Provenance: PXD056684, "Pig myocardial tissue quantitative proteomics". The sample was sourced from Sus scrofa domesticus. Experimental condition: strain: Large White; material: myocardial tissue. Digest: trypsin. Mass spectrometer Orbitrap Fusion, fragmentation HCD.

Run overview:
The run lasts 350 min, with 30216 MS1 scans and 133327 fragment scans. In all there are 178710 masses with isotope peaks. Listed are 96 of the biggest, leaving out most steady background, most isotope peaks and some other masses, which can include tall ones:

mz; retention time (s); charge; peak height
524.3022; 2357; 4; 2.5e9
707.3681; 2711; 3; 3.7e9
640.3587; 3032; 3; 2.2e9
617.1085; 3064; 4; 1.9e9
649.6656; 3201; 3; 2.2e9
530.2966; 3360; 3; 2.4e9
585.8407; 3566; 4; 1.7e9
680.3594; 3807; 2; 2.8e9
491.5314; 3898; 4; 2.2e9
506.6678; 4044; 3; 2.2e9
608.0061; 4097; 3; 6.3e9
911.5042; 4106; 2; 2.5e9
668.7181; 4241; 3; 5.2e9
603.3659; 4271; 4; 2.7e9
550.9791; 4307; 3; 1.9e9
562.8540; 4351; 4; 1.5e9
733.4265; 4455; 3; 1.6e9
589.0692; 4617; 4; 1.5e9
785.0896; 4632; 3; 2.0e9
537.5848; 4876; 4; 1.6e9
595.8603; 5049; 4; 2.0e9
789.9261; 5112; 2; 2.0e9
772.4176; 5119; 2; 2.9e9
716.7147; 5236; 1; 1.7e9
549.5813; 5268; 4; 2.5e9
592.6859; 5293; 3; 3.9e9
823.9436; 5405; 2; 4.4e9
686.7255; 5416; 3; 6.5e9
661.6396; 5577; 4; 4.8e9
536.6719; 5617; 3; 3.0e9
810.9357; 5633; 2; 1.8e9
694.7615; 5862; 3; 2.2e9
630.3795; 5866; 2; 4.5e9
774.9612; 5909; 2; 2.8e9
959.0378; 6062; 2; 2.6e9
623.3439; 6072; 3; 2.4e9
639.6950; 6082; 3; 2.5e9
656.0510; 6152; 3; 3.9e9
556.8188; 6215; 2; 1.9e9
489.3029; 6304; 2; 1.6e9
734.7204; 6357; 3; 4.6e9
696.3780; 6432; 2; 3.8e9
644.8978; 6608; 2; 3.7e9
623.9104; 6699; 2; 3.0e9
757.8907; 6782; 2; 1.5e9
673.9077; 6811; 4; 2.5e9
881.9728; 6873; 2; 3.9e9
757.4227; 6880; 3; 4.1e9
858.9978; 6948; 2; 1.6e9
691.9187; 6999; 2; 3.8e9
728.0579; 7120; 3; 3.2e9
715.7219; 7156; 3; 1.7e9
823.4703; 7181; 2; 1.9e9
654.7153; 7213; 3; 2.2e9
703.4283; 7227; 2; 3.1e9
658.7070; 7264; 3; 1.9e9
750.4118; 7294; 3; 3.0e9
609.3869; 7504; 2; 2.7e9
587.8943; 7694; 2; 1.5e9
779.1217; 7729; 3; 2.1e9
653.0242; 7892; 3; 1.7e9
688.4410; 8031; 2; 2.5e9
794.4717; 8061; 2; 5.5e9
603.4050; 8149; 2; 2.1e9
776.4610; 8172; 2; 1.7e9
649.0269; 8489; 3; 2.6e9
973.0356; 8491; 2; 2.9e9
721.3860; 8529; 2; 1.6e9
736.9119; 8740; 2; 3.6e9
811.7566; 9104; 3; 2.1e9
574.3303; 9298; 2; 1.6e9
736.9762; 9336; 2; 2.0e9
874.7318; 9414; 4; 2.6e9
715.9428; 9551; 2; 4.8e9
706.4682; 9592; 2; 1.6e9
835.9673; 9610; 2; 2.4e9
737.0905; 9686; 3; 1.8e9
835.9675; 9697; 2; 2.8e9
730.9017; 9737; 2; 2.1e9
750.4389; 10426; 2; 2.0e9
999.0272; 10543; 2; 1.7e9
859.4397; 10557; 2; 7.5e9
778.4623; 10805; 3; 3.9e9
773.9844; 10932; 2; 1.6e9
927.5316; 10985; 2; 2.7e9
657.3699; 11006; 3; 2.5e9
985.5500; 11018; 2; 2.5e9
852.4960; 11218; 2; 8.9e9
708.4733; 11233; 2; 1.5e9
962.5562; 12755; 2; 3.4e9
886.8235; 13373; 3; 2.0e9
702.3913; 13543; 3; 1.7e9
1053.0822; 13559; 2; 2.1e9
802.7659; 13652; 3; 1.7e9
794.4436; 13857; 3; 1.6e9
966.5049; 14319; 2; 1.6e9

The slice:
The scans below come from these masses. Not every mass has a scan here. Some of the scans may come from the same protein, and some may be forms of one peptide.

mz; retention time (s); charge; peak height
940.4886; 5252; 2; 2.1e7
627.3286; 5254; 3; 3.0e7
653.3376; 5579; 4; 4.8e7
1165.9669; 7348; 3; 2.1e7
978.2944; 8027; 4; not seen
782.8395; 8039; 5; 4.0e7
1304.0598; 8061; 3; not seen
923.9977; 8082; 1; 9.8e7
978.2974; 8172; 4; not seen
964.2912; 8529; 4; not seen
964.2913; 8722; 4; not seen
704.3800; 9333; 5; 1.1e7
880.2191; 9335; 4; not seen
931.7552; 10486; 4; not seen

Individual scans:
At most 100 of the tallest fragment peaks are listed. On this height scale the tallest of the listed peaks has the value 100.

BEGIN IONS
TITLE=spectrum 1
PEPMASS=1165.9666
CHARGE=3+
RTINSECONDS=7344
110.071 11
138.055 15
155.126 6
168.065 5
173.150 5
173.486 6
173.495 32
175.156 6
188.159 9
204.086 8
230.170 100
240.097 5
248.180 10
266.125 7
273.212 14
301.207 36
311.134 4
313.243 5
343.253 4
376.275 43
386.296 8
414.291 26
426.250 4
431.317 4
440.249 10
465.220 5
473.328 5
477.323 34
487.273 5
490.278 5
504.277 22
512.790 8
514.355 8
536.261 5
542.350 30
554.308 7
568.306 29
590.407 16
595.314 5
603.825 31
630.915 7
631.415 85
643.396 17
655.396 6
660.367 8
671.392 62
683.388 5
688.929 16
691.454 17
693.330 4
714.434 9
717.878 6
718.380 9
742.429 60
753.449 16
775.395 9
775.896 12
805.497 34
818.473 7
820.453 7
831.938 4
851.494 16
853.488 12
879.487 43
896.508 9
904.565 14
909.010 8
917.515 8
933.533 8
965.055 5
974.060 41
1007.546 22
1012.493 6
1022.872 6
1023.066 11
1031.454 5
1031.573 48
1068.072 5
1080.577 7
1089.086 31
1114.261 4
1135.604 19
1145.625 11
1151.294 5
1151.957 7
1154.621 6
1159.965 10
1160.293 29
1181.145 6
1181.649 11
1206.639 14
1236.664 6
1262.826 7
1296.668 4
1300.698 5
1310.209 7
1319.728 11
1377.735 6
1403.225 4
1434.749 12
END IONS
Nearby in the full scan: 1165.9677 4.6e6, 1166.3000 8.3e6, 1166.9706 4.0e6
Annotated peaks: 110.071 -> immonium H, 230.170 -> whole tag, 266.125 -> internal HQ, 273.212 -> a1, 301.207 -> b1, 376.275 -> y1, 386.296 -> a2, 414.291 -> b2, 440.249 -> b6^2, 465.220 -> internal AHQQ, 477.323 -> y2, 504.277 -> b7^2, 514.355 -> a3, 542.350 -> b3, 568.306 -> b8^2, 590.407 -> y3, 595.314 -> b9-17^2, 603.825 -> b9^2, 631.415 -> y7^2, 643.396 -> a4, 660.367 -> b10^2, 671.392 -> b4, 688.929 -> y8^2, 691.454 -> y4, 714.434 -> a5, 717.878 -> b11^2, 718.380 -> b11^2 iso1, 742.429 -> b5, 753.449 -> y9^2, 775.395 -> b12^2, 775.896 -> b12^2 iso1, 805.497 -> y5, 831.938 -> b13^2, 851.494 -> a6, 853.488 -> y11^2, 879.487 -> b6, 904.565 -> y6, 909.010 -> y12-17^2, 917.515 -> y12^2, 965.055 -> y13-18^2, 974.060 -> y13^2, 1007.546 -> b7, 1023.066 -> y14-17^2, 1031.573 -> y14^2, 1080.577 -> y15-17^2, 1089.086 -> y15^2, 1135.604 -> b8, 1145.625 -> y16^2, 1159.965 -> precursor-18^3, 1160.293 -> precursor-17^3, 1181.145 -> y17^2, 1181.649 -> y17^2 iso1, 1206.639 -> b9, 1236.664 -> y18-17^2, 1296.668 -> b19^2, 1300.698 -> y19-17^2, 1319.728 -> b10, 1377.735 -> y20^2, 1403.225 -> b21^2, 1434.749 -> b11
Suggested sequence: [TMT6plex]-ALQEAHQQALDDLQAEEDK[TMT6plex]VNTLTK[TMT6plex] (high)

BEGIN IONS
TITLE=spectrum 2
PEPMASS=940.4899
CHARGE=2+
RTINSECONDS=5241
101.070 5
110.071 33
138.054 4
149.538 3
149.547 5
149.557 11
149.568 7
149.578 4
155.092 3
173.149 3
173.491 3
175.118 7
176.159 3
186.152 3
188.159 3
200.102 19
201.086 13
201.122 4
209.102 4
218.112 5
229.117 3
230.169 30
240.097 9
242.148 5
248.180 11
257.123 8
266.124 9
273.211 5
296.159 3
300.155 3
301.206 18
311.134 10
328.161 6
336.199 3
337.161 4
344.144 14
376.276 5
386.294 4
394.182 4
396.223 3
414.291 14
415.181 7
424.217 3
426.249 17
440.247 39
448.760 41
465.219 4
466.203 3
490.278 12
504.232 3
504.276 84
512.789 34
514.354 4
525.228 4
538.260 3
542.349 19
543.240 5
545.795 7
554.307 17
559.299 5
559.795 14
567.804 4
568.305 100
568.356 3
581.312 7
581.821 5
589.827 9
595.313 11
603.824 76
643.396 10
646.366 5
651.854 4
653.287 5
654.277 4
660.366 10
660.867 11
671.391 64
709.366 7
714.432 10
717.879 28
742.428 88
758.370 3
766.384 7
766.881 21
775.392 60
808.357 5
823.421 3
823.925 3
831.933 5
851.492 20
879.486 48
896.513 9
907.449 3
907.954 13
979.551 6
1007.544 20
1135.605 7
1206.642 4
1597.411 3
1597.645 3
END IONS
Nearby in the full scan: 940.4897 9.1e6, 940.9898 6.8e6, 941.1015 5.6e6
Relative to scan 1, the neutral mass is about 1615.91 Da lighter. Shared peaks include that scan's b8, b8^2, b9, b9^2, b10^2, b11^2, b12^2 and b13^2.
Annotated peaks: 101.070 -> immonium Q, 110.071 -> immonium H, 200.102 -> y2-18, 201.086 -> y2-17, 201.122 -> internal LD-28, 209.102 -> internal AH, 218.112 -> y2, 229.117 -> internal LD, 230.169 -> whole tag, 242.148 -> internal LQ, 257.123 -> internal QQ, 266.124 -> internal HQ, 273.211 -> a1, 300.155 -> internal ALD, 301.206 -> b1, 328.161 -> internal QQA, 337.161 -> internal AHQ, 344.144 -> internal LDD, 386.294 -> a2, 394.182 -> internal HQQ, 414.291 -> b2, 415.181 -> internal ALDD, 465.219 -> internal AHQQ, 466.203 -> internal QEAH, 504.276 -> b7^2, 514.354 -> a3, 542.349 -> b3, 543.240 -> y5-18, 559.299 -> b8-18^2, 559.795 -> b8-17^2, 568.305 -> b8^2, 595.313 -> b9-17^2, 603.824 -> b9^2, 643.396 -> a4, 651.854 -> b10-17^2, 660.366 -> b10^2, 660.867 -> b10^2 iso1, 671.391 -> b4, 709.366 -> b11-17^2, 714.432 -> a5, 717.879 -> b11^2, 742.428 -> b5, 766.384 -> b12-18^2, 766.881 -> b12-17^2, 775.392 -> b12^2, 823.421 -> b13-17^2, 823.925 -> b13-17^2 iso1, 831.933 -> b13^2, 851.492 -> a6, 879.486 -> b6, 979.551 -> a7, 1007.544 -> b7, 1135.605 -> b8, 1206.642 -> b9
Suggested sequence: [TMT6plex]-ALQEAHQQALDDLQA (high)

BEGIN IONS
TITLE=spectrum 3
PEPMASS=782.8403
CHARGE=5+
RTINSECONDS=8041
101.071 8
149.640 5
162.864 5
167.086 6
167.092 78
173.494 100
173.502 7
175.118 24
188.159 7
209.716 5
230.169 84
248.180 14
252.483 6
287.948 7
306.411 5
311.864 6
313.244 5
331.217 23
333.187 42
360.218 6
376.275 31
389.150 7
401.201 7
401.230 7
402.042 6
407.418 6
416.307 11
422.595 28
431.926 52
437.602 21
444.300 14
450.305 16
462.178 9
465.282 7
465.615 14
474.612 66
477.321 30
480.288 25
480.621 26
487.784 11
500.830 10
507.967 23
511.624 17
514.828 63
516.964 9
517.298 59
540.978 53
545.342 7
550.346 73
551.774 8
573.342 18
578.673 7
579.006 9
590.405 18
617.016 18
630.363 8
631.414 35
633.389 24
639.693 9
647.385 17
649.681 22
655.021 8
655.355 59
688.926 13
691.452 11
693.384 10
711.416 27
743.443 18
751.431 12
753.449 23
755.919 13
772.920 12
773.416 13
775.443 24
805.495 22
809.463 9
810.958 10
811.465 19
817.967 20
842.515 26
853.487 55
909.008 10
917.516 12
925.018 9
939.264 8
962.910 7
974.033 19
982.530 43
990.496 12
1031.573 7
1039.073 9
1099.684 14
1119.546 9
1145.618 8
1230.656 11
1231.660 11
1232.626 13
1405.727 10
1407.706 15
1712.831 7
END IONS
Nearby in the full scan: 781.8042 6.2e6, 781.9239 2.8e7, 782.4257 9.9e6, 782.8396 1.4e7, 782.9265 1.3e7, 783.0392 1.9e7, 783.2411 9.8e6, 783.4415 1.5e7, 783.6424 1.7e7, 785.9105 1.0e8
Relative to scan 1, this peptide measures about 414.29 Da heavier. The peaks in common include scan 1's y5, y7^2, y8^2, y9^2, y11^2, y12^2, y14^2 and y16^2. Moved by the same mass, divided by the ion's charge: that scan's b6^2 to 647.385 (b7^2 here), b7^2 to 711.416 (b8^2 here), b8^2 to 775.443 (b9^2 here), b9^2 to 810.958 (b10^2 here), b11^2 to 925.018 (b12^2 here).
Annotated peaks: 101.071 -> immonium Q, 230.169 -> whole tag, 376.275 -> y1, 431.926 -> b7^3, 450.305 -> b4^2, 474.612 -> b8^3, 477.321 -> y2, 514.828 -> b5^2, 517.298 -> b9^3, 540.978 -> b10^3, 550.346 -> b6^2, 578.673 -> b11^3, 579.006 -> b11^3 iso1, 590.405 -> y3, 617.016 -> b12^3, 631.414 -> y7^2, 647.385 -> b7^2, 655.355 -> b13^3, 688.926 -> y8^2, 691.452 -> y4, 711.416 -> b8^2, 753.449 -> y9^2, 775.443 -> b9^2, 805.495 -> y5, 809.463 -> y10-17^2, 810.958 -> b10^2, 811.465 -> b10^2 iso1, 817.967 -> y10^2, 853.487 -> y11^2, 909.008 -> y12-17^2, 917.516 -> y12^2, 925.018 -> b12^2, 982.530 -> b13^2, 1031.573 -> y14^2, 1039.073 -> b14^2, 1099.684 -> b6, 1145.618 -> y16^2
Suggested sequence: [TMT6plex]-K[TMT6plex]ALQEAH[Carbamidomethyl]QQALDDLQAEEDK[TMT6plex]VNTLTK[TMT6plex] (fairly high)

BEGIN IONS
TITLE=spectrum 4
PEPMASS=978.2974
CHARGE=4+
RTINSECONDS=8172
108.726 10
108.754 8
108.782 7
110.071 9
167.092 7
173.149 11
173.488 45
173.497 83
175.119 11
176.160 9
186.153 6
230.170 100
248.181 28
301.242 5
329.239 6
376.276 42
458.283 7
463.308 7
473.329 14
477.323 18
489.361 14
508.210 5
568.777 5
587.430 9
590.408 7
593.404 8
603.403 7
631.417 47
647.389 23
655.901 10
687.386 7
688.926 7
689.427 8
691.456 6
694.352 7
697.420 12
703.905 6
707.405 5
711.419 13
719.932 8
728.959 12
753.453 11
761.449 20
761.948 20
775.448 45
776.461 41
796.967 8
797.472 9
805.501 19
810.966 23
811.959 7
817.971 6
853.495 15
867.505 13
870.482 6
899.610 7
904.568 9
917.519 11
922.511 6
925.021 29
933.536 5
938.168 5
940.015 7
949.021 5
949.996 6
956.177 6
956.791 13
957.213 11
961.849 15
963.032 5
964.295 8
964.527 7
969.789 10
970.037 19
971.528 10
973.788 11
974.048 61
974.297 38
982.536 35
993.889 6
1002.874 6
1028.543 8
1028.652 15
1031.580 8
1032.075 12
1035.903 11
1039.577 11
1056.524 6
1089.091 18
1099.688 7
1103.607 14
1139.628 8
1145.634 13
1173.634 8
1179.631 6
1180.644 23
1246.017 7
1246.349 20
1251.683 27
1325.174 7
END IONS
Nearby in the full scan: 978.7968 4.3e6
The same neutral mass as scan 3, in a different charge state, but 2 min later. The peaks in common include scan 3's y7^2, y8^2, y9^2, y10^2, y11^2, y12^2, y14^2 and y16^2.
Annotated peaks: 110.071 -> immonium H, 230.170 -> whole tag, 376.276 -> y1, 477.323 -> y2, 587.430 -> b1, 590.408 -> y3, 631.417 -> y7^2, 647.389 -> b7^2, 688.926 -> y8^2, 689.427 -> y8^2 iso1, 691.456 -> y4, 711.419 -> b8^2, 753.453 -> y9^2, 775.448 -> b9^2, 805.501 -> y5, 810.966 -> b10^2, 817.971 -> y10^2, 853.495 -> y11^2, 867.505 -> b11^2, 899.610 -> b4, 904.568 -> y6, 917.519 -> y12^2, 925.021 -> b12^2, 973.788 -> precursor-18^4, 982.536 -> b13^2, 1002.874 -> b20^3, 1028.652 -> b5, 1031.580 -> y14^2, 1032.075 -> y14^2 iso1, 1035.903 -> b21^3, 1089.091 -> y15^2, 1099.688 -> b6, 1145.634 -> y16^2, 1325.174 -> b19^2
Suggested sequence: [TMT6plex]-K[TMT6plex]ALQEAH[Carbamidomethyl]QQALDDLQAEEDK[TMT6plex]VNTLTK[TMT6plex] (fairly high)

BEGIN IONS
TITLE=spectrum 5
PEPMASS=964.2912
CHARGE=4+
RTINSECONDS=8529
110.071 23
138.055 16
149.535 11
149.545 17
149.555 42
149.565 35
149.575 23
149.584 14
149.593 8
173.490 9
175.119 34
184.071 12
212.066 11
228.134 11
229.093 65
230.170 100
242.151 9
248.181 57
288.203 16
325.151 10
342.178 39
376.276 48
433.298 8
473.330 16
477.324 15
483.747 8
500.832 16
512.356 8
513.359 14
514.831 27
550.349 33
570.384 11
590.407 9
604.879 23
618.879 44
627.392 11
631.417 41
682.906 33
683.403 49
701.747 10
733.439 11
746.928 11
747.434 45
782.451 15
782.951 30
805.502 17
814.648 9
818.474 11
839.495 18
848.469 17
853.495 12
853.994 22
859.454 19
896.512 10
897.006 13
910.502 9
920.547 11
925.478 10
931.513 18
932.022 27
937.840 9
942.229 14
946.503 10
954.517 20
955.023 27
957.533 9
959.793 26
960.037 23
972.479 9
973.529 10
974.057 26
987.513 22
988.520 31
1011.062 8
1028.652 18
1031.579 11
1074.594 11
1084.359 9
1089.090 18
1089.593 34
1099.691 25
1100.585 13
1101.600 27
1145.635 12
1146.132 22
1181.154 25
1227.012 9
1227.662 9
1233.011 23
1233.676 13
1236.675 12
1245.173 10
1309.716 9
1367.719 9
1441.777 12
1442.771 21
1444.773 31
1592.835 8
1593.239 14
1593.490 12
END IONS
Relative to scan 4, this peptide measures about 56.02 Da lighter. The peaks in common include that scan's y2, y3, y5, y7^2, y11^2, y14^2, y15^2 and y16^2. Moved by the same mass, divided by the ion's charge: that scan's b8^2 to 683.403, b9^2 to 747.434, b10^2 to 782.951, b11^2 to 839.495, b12^2 to 897.006.
Annotated peaks: 110.071 -> immonium H, 230.170 -> whole tag, 376.276 -> y1, 477.324 -> y2, 514.831 -> b5^2, 550.349 -> b6^2, 590.407 -> y3, 618.879 -> b7^2, 631.417 -> y7^2, 683.403 -> b8^2, 747.434 -> b9^2, 782.951 -> b10^2, 805.502 -> y5, 839.495 -> b11^2, 853.495 -> y11^2, 853.994 -> y11^2 iso1, 897.006 -> b12^2, 954.517 -> b13^2, 955.023 -> b13^2 iso1, 959.793 -> precursor-18^4, 960.037 -> precursor-17^4, 974.057 -> y13^2, 1011.062 -> b14^2, 1028.652 -> b5, 1031.579 -> y14^2, 1089.090 -> y15^2, 1089.593 -> y15^2 iso1, 1099.691 -> b6, 1101.600 -> b16-18^2, 1145.635 -> y16^2, 1146.132 -> y16^2 iso1, 1181.154 -> y17^2, 1236.675 -> y18-17^2, 1245.173 -> y18^2, 1309.716 -> y19^2
Suggested sequence: [TMT6plex]-K[TMT6plex]ALQEAHQ[Deamidated]QALDDLQAEEDK[TMT6plex]VNTLTK[TMT6plex] (medium); [TMT6plex]-K[TMT6plex]ALQEAHQQ[Deamidated]ALDDLQAEEDK[TMT6plex]VNTLTK[TMT6plex] (very low)
The fragments leave the site open.

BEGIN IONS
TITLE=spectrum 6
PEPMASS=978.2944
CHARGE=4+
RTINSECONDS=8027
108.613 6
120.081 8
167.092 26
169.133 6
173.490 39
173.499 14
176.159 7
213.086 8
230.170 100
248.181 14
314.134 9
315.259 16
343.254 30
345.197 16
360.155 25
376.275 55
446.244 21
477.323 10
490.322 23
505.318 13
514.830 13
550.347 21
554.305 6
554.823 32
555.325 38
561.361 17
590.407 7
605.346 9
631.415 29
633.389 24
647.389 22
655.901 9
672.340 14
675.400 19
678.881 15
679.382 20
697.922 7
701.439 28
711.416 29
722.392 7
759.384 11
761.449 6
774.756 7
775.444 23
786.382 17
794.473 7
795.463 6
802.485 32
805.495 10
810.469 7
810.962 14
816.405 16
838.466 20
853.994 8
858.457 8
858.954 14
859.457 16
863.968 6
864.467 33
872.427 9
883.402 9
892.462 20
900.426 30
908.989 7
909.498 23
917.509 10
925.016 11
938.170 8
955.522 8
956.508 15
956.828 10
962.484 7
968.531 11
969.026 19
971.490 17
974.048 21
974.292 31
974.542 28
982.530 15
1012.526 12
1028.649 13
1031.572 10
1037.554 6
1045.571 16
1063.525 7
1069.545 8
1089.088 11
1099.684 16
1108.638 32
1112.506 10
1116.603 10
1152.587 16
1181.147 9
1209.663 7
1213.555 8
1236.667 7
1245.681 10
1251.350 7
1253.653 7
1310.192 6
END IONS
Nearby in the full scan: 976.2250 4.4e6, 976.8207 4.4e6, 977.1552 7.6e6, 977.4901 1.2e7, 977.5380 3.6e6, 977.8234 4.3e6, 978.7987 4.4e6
Same precursor as scan 4, but 2 min earlier. Recurring here: scan 4's b13^2, y1, y2, y3, y5, y7^2, y14^2 and y15^2.
Annotated peaks: 230.170 -> whole tag, 376.275 -> y1, 477.323 -> y2, 514.830 -> b5^2, 550.347 -> b6^2, 590.407 -> y3, 631.415 -> y7^2, 647.389 -> b7^2, 711.416 -> b8^2, 775.444 -> b9^2, 805.495 -> y5, 810.962 -> b10^2, 925.016 -> b12^2, 982.530 -> b13^2, 1028.649 -> b5, 1031.572 -> y14^2, 1089.088 -> y15^2, 1099.684 -> b6, 1181.147 -> y17^2, 1236.667 -> y18-17^2
Suggested sequence: [TMT6plex]-K[TMT6plex]ALQEAH[Carbamidomethyl]QQALDDLQAEEDK[TMT6plex]VNTLTK[TMT6plex] (fairly high)

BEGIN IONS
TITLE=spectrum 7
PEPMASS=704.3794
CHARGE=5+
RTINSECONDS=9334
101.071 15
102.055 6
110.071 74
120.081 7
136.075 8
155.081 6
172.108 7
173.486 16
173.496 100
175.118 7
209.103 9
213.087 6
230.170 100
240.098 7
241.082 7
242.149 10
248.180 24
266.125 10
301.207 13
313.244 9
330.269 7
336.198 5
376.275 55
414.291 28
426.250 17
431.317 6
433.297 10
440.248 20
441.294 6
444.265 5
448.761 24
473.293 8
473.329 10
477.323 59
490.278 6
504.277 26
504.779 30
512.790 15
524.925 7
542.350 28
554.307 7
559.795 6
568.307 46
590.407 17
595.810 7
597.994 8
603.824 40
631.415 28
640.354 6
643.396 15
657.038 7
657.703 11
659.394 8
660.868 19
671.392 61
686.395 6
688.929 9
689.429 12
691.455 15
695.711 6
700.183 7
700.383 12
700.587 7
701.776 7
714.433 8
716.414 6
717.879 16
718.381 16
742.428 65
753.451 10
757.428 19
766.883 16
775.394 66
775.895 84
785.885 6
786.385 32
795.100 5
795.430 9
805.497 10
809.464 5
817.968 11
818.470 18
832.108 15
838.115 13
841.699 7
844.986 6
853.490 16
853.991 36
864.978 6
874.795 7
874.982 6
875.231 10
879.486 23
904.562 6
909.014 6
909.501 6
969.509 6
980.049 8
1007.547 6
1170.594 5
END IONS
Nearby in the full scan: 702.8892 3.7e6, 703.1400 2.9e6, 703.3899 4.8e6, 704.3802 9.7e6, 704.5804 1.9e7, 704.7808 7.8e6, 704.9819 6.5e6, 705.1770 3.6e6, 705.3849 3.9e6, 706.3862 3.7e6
Against scan 1, this peptide measures about 21.98 Da heavier. The peaks in common include scan 1's y3, y4, y5, y6, y7^2, y8^2, y9^2 and y11^2. Moved by the same mass, divided by the ion's charge: that scan's b12^2 to 786.385.
Annotated peaks: 101.071 -> immonium Q, 102.055 -> immonium E, 110.071 -> immonium H, 209.103 -> internal AH, 230.170 -> whole tag, 242.149 -> internal LQ, 266.125 -> internal HQ, 301.207 -> b1, 376.275 -> y1, 414.291 -> b2, 440.248 -> b6^2, 473.293 -> internal DK[TMT6plex], 477.323 -> y2, 504.277 -> b7^2, 504.779 -> b7^2 iso1, 542.350 -> b3, 559.795 -> b8-17^2, 568.307 -> b8^2, 590.407 -> y3, 603.824 -> b9^2, 631.415 -> y7^2, 643.396 -> a4, 671.392 -> b4, 688.929 -> y8^2, 689.429 -> y8^2 iso1, 691.455 -> y4, 714.433 -> a5, 717.879 -> b11^2, 718.381 -> b11^2 iso1, 742.428 -> b5, 753.451 -> y9^2, 786.385 -> b12^2, 795.100 -> y17^3, 795.430 -> y17^3 iso1, 805.497 -> y5, 809.464 -> y10-17^2, 817.968 -> y10^2, 818.470 -> y10^2 iso1, 853.490 -> y11^2, 879.486 -> b6, 904.562 -> y6, 909.014 -> y12-17^2, 1007.547 -> b7
Suggested sequence: [TMT6plex]-ALQEAHQQALDDLQAEEDK[TMT6plex]VNTLTK[TMT6plex] and a sodium ion in place of a proton (+21.982 Da), position not fixed by the fragments (fairly high)

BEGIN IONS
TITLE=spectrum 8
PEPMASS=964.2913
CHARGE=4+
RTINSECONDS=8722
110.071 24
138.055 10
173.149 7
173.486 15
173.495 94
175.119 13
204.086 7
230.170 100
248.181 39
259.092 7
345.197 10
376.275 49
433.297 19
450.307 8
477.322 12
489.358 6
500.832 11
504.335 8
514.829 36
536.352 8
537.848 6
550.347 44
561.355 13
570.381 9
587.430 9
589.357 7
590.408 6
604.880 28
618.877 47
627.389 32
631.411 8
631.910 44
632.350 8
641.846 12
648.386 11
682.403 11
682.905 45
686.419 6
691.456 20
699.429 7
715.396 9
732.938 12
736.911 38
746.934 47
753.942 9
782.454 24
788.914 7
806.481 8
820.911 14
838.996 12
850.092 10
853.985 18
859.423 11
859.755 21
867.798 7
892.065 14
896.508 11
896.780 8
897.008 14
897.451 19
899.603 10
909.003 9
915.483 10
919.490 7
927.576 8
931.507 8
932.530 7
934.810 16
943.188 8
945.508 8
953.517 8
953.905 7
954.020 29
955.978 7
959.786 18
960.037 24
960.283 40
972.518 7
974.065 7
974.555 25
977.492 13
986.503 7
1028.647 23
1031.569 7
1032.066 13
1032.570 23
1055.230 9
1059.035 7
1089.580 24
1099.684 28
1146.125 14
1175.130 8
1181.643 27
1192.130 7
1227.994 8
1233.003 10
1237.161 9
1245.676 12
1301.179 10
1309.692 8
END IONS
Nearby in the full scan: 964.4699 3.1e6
Relative to scan 6, this peptide measures about 56.01 Da lighter. Shared peaks include that scan's b5, b5^2, b6, b6^2, y1, y2 and y3.
Annotated peaks: 110.071 -> immonium H, 230.170 -> whole tag, 259.092 -> internal EE, 376.275 -> y1, 450.307 -> b4^2, 477.322 -> y2, 514.829 -> b5^2, 550.347 -> b6^2, 587.430 -> b1, 590.408 -> y3, 618.877 -> b7^2, 631.910 -> y7^2, 682.905 -> b8^2, 691.456 -> y4, 746.934 -> b9^2, 753.942 -> y9^2, 782.454 -> b10^2, 806.481 -> y5, 838.996 -> b11^2, 853.985 -> y11^2, 896.508 -> b12^2, 897.008 -> b12^2 iso1, 899.603 -> b4, 909.003 -> y12-18^2, 945.508 -> b13-17^2, 954.020 -> b13^2, 959.786 -> precursor-18^4, 960.037 -> precursor-17^4, 960.283 -> precursor-17^4 iso1, 974.555 -> y13^2, 1028.647 -> b5, 1032.066 -> y14^2, 1032.570 -> y14^2 iso1, 1055.230 -> b22^3, 1089.580 -> y15^2, 1099.684 -> b6, 1146.125 -> y16^2, 1181.643 -> y17^2, 1237.161 -> y18-17^2, 1245.676 -> y18^2, 1301.179 -> y19-17^2, 1309.692 -> y19^2
Suggested sequence: [TMT6plex]-K[TMT6plex]ALQEAHQQALDDLQAEEDK[TMT6plex]VN[Deamidated]TLTK[TMT6plex] (fairly high)

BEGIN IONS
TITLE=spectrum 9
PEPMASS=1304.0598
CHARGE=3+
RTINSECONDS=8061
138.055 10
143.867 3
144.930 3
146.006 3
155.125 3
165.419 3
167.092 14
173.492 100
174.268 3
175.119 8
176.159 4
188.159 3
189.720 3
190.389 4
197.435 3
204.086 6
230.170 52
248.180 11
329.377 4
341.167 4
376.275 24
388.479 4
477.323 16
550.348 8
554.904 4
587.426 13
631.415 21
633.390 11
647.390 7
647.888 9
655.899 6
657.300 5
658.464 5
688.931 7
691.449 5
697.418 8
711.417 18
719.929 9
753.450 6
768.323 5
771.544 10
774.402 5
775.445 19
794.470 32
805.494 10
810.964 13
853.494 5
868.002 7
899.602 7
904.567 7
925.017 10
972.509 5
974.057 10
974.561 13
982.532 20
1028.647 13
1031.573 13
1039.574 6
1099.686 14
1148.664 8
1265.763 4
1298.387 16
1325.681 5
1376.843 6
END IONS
Same neutral mass as scan 4, in a different charge state, but 2 min earlier. Shared peaks include scan 4's y4, y5, y6, y7^2, y8^2, y9^2, y11^2 and y14^2.
Annotated peaks: 230.170 -> whole tag, 376.275 -> y1, 477.323 -> y2, 550.348 -> b6^2, 587.426 -> b1, 631.415 -> y7^2, 647.390 -> b7^2, 647.888 -> b7^2 iso1, 658.464 -> b2, 688.931 -> y8^2, 691.449 -> y4, 711.417 -> b8^2, 753.450 -> y9^2, 771.544 -> b3, 775.445 -> b9^2, 805.494 -> y5, 810.964 -> b10^2, 853.494 -> y11^2, 899.602 -> b4, 904.567 -> y6, 925.017 -> b12^2, 974.057 -> y13^2, 974.561 -> y13^2 iso1, 982.532 -> b13^2, 1028.647 -> b5, 1031.573 -> y14^2, 1099.686 -> b6, 1298.387 -> precursor-17^3, 1376.843 -> y8
Suggested sequence: [TMT6plex]-K[TMT6plex]ALQEAH[Carbamidomethyl]QQALDDLQAEEDK[TMT6plex]VNTLTK[TMT6plex] (fairly high)

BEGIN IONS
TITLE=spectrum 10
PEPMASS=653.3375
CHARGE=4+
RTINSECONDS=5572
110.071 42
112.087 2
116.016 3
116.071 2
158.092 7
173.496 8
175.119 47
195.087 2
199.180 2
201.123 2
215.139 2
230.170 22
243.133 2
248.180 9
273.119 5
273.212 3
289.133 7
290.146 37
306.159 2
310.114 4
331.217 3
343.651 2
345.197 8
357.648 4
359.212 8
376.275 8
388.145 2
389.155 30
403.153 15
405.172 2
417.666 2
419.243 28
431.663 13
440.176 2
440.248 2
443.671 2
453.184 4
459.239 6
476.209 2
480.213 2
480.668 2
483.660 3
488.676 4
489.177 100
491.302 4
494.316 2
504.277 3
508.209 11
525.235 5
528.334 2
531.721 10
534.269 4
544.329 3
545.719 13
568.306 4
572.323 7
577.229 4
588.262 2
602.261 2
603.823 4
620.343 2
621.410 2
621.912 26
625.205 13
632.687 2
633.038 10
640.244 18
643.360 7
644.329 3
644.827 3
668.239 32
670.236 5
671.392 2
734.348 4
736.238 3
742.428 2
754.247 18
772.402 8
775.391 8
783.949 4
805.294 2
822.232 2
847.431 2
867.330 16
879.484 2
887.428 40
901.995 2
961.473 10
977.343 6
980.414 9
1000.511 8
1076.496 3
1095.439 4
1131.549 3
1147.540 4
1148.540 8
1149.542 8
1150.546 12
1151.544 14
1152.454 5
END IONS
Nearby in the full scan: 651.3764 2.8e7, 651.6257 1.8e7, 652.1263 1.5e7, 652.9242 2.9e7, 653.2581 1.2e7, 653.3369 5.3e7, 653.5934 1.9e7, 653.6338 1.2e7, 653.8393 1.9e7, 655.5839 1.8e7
Relative to scan 2, this peptide measures about 730.36 Da heavier. Recurring here: scan 2's b4, b5, b6, b7^2, b8^2, b9^2 and b12^2.
Annotated peaks: 110.071 -> immonium H, 230.170 -> whole tag, 273.212 -> a1, 376.275 -> y1, 440.248 -> b6^2, 491.302 -> y2, 504.277 -> b7^2, 568.306 -> b8^2, 603.823 -> b9^2, 620.343 -> y3, 671.392 -> b4, 742.428 -> b5, 775.391 -> b12^2, 879.484 -> b6, 961.473 -> y15-18^2
Suggested sequence: [TMT6plex]-ALQEAHQQALDDLQAEEDK[TMT6plex] (fairly high)

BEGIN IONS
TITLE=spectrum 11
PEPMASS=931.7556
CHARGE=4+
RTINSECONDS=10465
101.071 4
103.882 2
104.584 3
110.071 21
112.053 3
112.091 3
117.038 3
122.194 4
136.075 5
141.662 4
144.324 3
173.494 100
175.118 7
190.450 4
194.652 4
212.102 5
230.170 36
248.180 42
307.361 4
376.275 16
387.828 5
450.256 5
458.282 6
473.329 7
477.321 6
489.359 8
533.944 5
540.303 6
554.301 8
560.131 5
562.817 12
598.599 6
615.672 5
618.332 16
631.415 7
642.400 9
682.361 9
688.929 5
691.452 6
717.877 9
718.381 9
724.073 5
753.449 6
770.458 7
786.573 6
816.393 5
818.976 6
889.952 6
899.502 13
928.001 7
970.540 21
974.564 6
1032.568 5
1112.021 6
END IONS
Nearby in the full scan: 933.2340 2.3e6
Relative to scan 6, this peptide measures about 186.16 Da lighter. Shared peaks include that scan's y1, y2 and y7^2. Shifted by that mass, divided by the ion's charge: scan 6's b7^2 to 554.301, b8^2 to 618.332, b9^2 to 682.361, b10^2 to 717.877.
Annotated peaks: 101.071 -> immonium Q, 110.071 -> immonium H, 230.170 -> whole tag, 376.275 -> y1, 450.256 -> b5^2, 458.282 -> b1, 477.321 -> y2, 554.301 -> b7^2, 618.332 -> b8^2, 631.415 -> y7^2, 642.400 -> b3, 682.361 -> b9^2, 688.929 -> y8^2, 691.452 -> y4, 717.877 -> b10^2, 718.381 -> b10^2 iso1, 753.449 -> y9^2, 770.458 -> b4, 899.502 -> b5, 970.540 -> b6
Suggested sequence: [TMT6plex]-K[Succinyl]ALQEAHQQALDDLQAEEDK[TMT6plex]VNTLTK[TMT6plex] (fairly high)

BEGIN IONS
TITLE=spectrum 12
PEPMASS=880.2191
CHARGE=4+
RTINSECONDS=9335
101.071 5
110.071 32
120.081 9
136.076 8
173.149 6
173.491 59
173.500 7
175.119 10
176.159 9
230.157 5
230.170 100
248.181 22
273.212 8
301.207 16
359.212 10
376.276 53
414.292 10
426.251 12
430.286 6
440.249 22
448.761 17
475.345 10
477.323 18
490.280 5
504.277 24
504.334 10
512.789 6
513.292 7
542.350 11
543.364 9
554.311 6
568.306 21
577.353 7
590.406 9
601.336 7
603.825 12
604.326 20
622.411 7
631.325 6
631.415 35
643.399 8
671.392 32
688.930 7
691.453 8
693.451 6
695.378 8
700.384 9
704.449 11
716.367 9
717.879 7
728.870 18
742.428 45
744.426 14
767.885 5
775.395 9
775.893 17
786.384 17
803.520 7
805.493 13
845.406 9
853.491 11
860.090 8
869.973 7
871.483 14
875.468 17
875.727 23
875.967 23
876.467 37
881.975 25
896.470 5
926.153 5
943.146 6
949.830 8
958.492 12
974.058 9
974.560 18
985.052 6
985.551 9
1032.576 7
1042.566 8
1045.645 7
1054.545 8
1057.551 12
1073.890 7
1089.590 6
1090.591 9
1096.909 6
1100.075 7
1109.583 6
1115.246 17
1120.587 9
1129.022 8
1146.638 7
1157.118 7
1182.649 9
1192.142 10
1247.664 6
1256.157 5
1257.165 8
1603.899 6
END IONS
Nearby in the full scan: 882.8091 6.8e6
Annotated peaks: no ion series assigned
Suggested sequence: unassigned

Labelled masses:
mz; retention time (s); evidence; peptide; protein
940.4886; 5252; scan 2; [TMT6plex]-ALQEAHQQALDDLQA; MYH7
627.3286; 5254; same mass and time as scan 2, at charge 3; [TMT6plex]-ALQEAHQQALDDLQA; MYH7
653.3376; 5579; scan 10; [TMT6plex]-ALQEAHQQALDDLQAEEDK[TMT6plex]; MYH7
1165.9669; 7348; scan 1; [TMT6plex]-ALQEAHQQALDDLQAEEDK[TMT6plex]VNTLTK[TMT6plex]; MYH7
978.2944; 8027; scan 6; [TMT6plex]-K[TMT6plex]ALQEAH[Carbamidomethyl]QQALDDLQAEEDK[TMT6plex]VNTLTK[TMT6plex]; MYH7
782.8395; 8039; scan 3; [TMT6plex]-K[TMT6plex]ALQEAH[Carbamidomethyl]QQALDDLQAEEDK[TMT6plex]VNTLTK[TMT6plex]; MYH7
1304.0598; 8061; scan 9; [TMT6plex]-K[TMT6plex]ALQEAH[Carbamidomethyl]QQALDDLQAEEDK[TMT6plex]VNTLTK[TMT6plex]; MYH7
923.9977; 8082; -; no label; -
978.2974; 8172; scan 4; [TMT6plex]-K[TMT6plex]ALQEAH[Carbamidomethyl]QQALDDLQAEEDK[TMT6plex]VNTLTK[TMT6plex]; MYH7
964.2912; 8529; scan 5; [TMT6plex]-K[TMT6plex]ALQEAHQ[Deamidated]QALDDLQAEEDK[TMT6plex]VNTLTK[TMT6plex] (site uncertain); MYH7
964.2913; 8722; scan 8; [TMT6plex]-K[TMT6plex]ALQEAHQQALDDLQAEEDK[TMT6plex]VN[Deamidated]TLTK[TMT6plex]; MYH7
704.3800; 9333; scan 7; [TMT6plex]-ALQEAHQQALDDLQAEEDK[TMT6plex]VNTLTK[TMT6plex] and a sodium ion in place of a proton (+21.982 Da), position not fixed by the fragments; MYH7
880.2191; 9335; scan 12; no label; -
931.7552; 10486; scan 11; [TMT6plex]-K[Succinyl]ALQEAHQQALDDLQAEEDK[TMT6plex]VNTLTK[TMT6plex]; MYH7

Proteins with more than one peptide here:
- Scans 1, 2, 3, 4, 5, 6, 7, 8, 9, 10 and 11: 4 peptides of Myosin-7 (MYH7, P79293). These scans cover residues 997-1022 of its 1935 residues.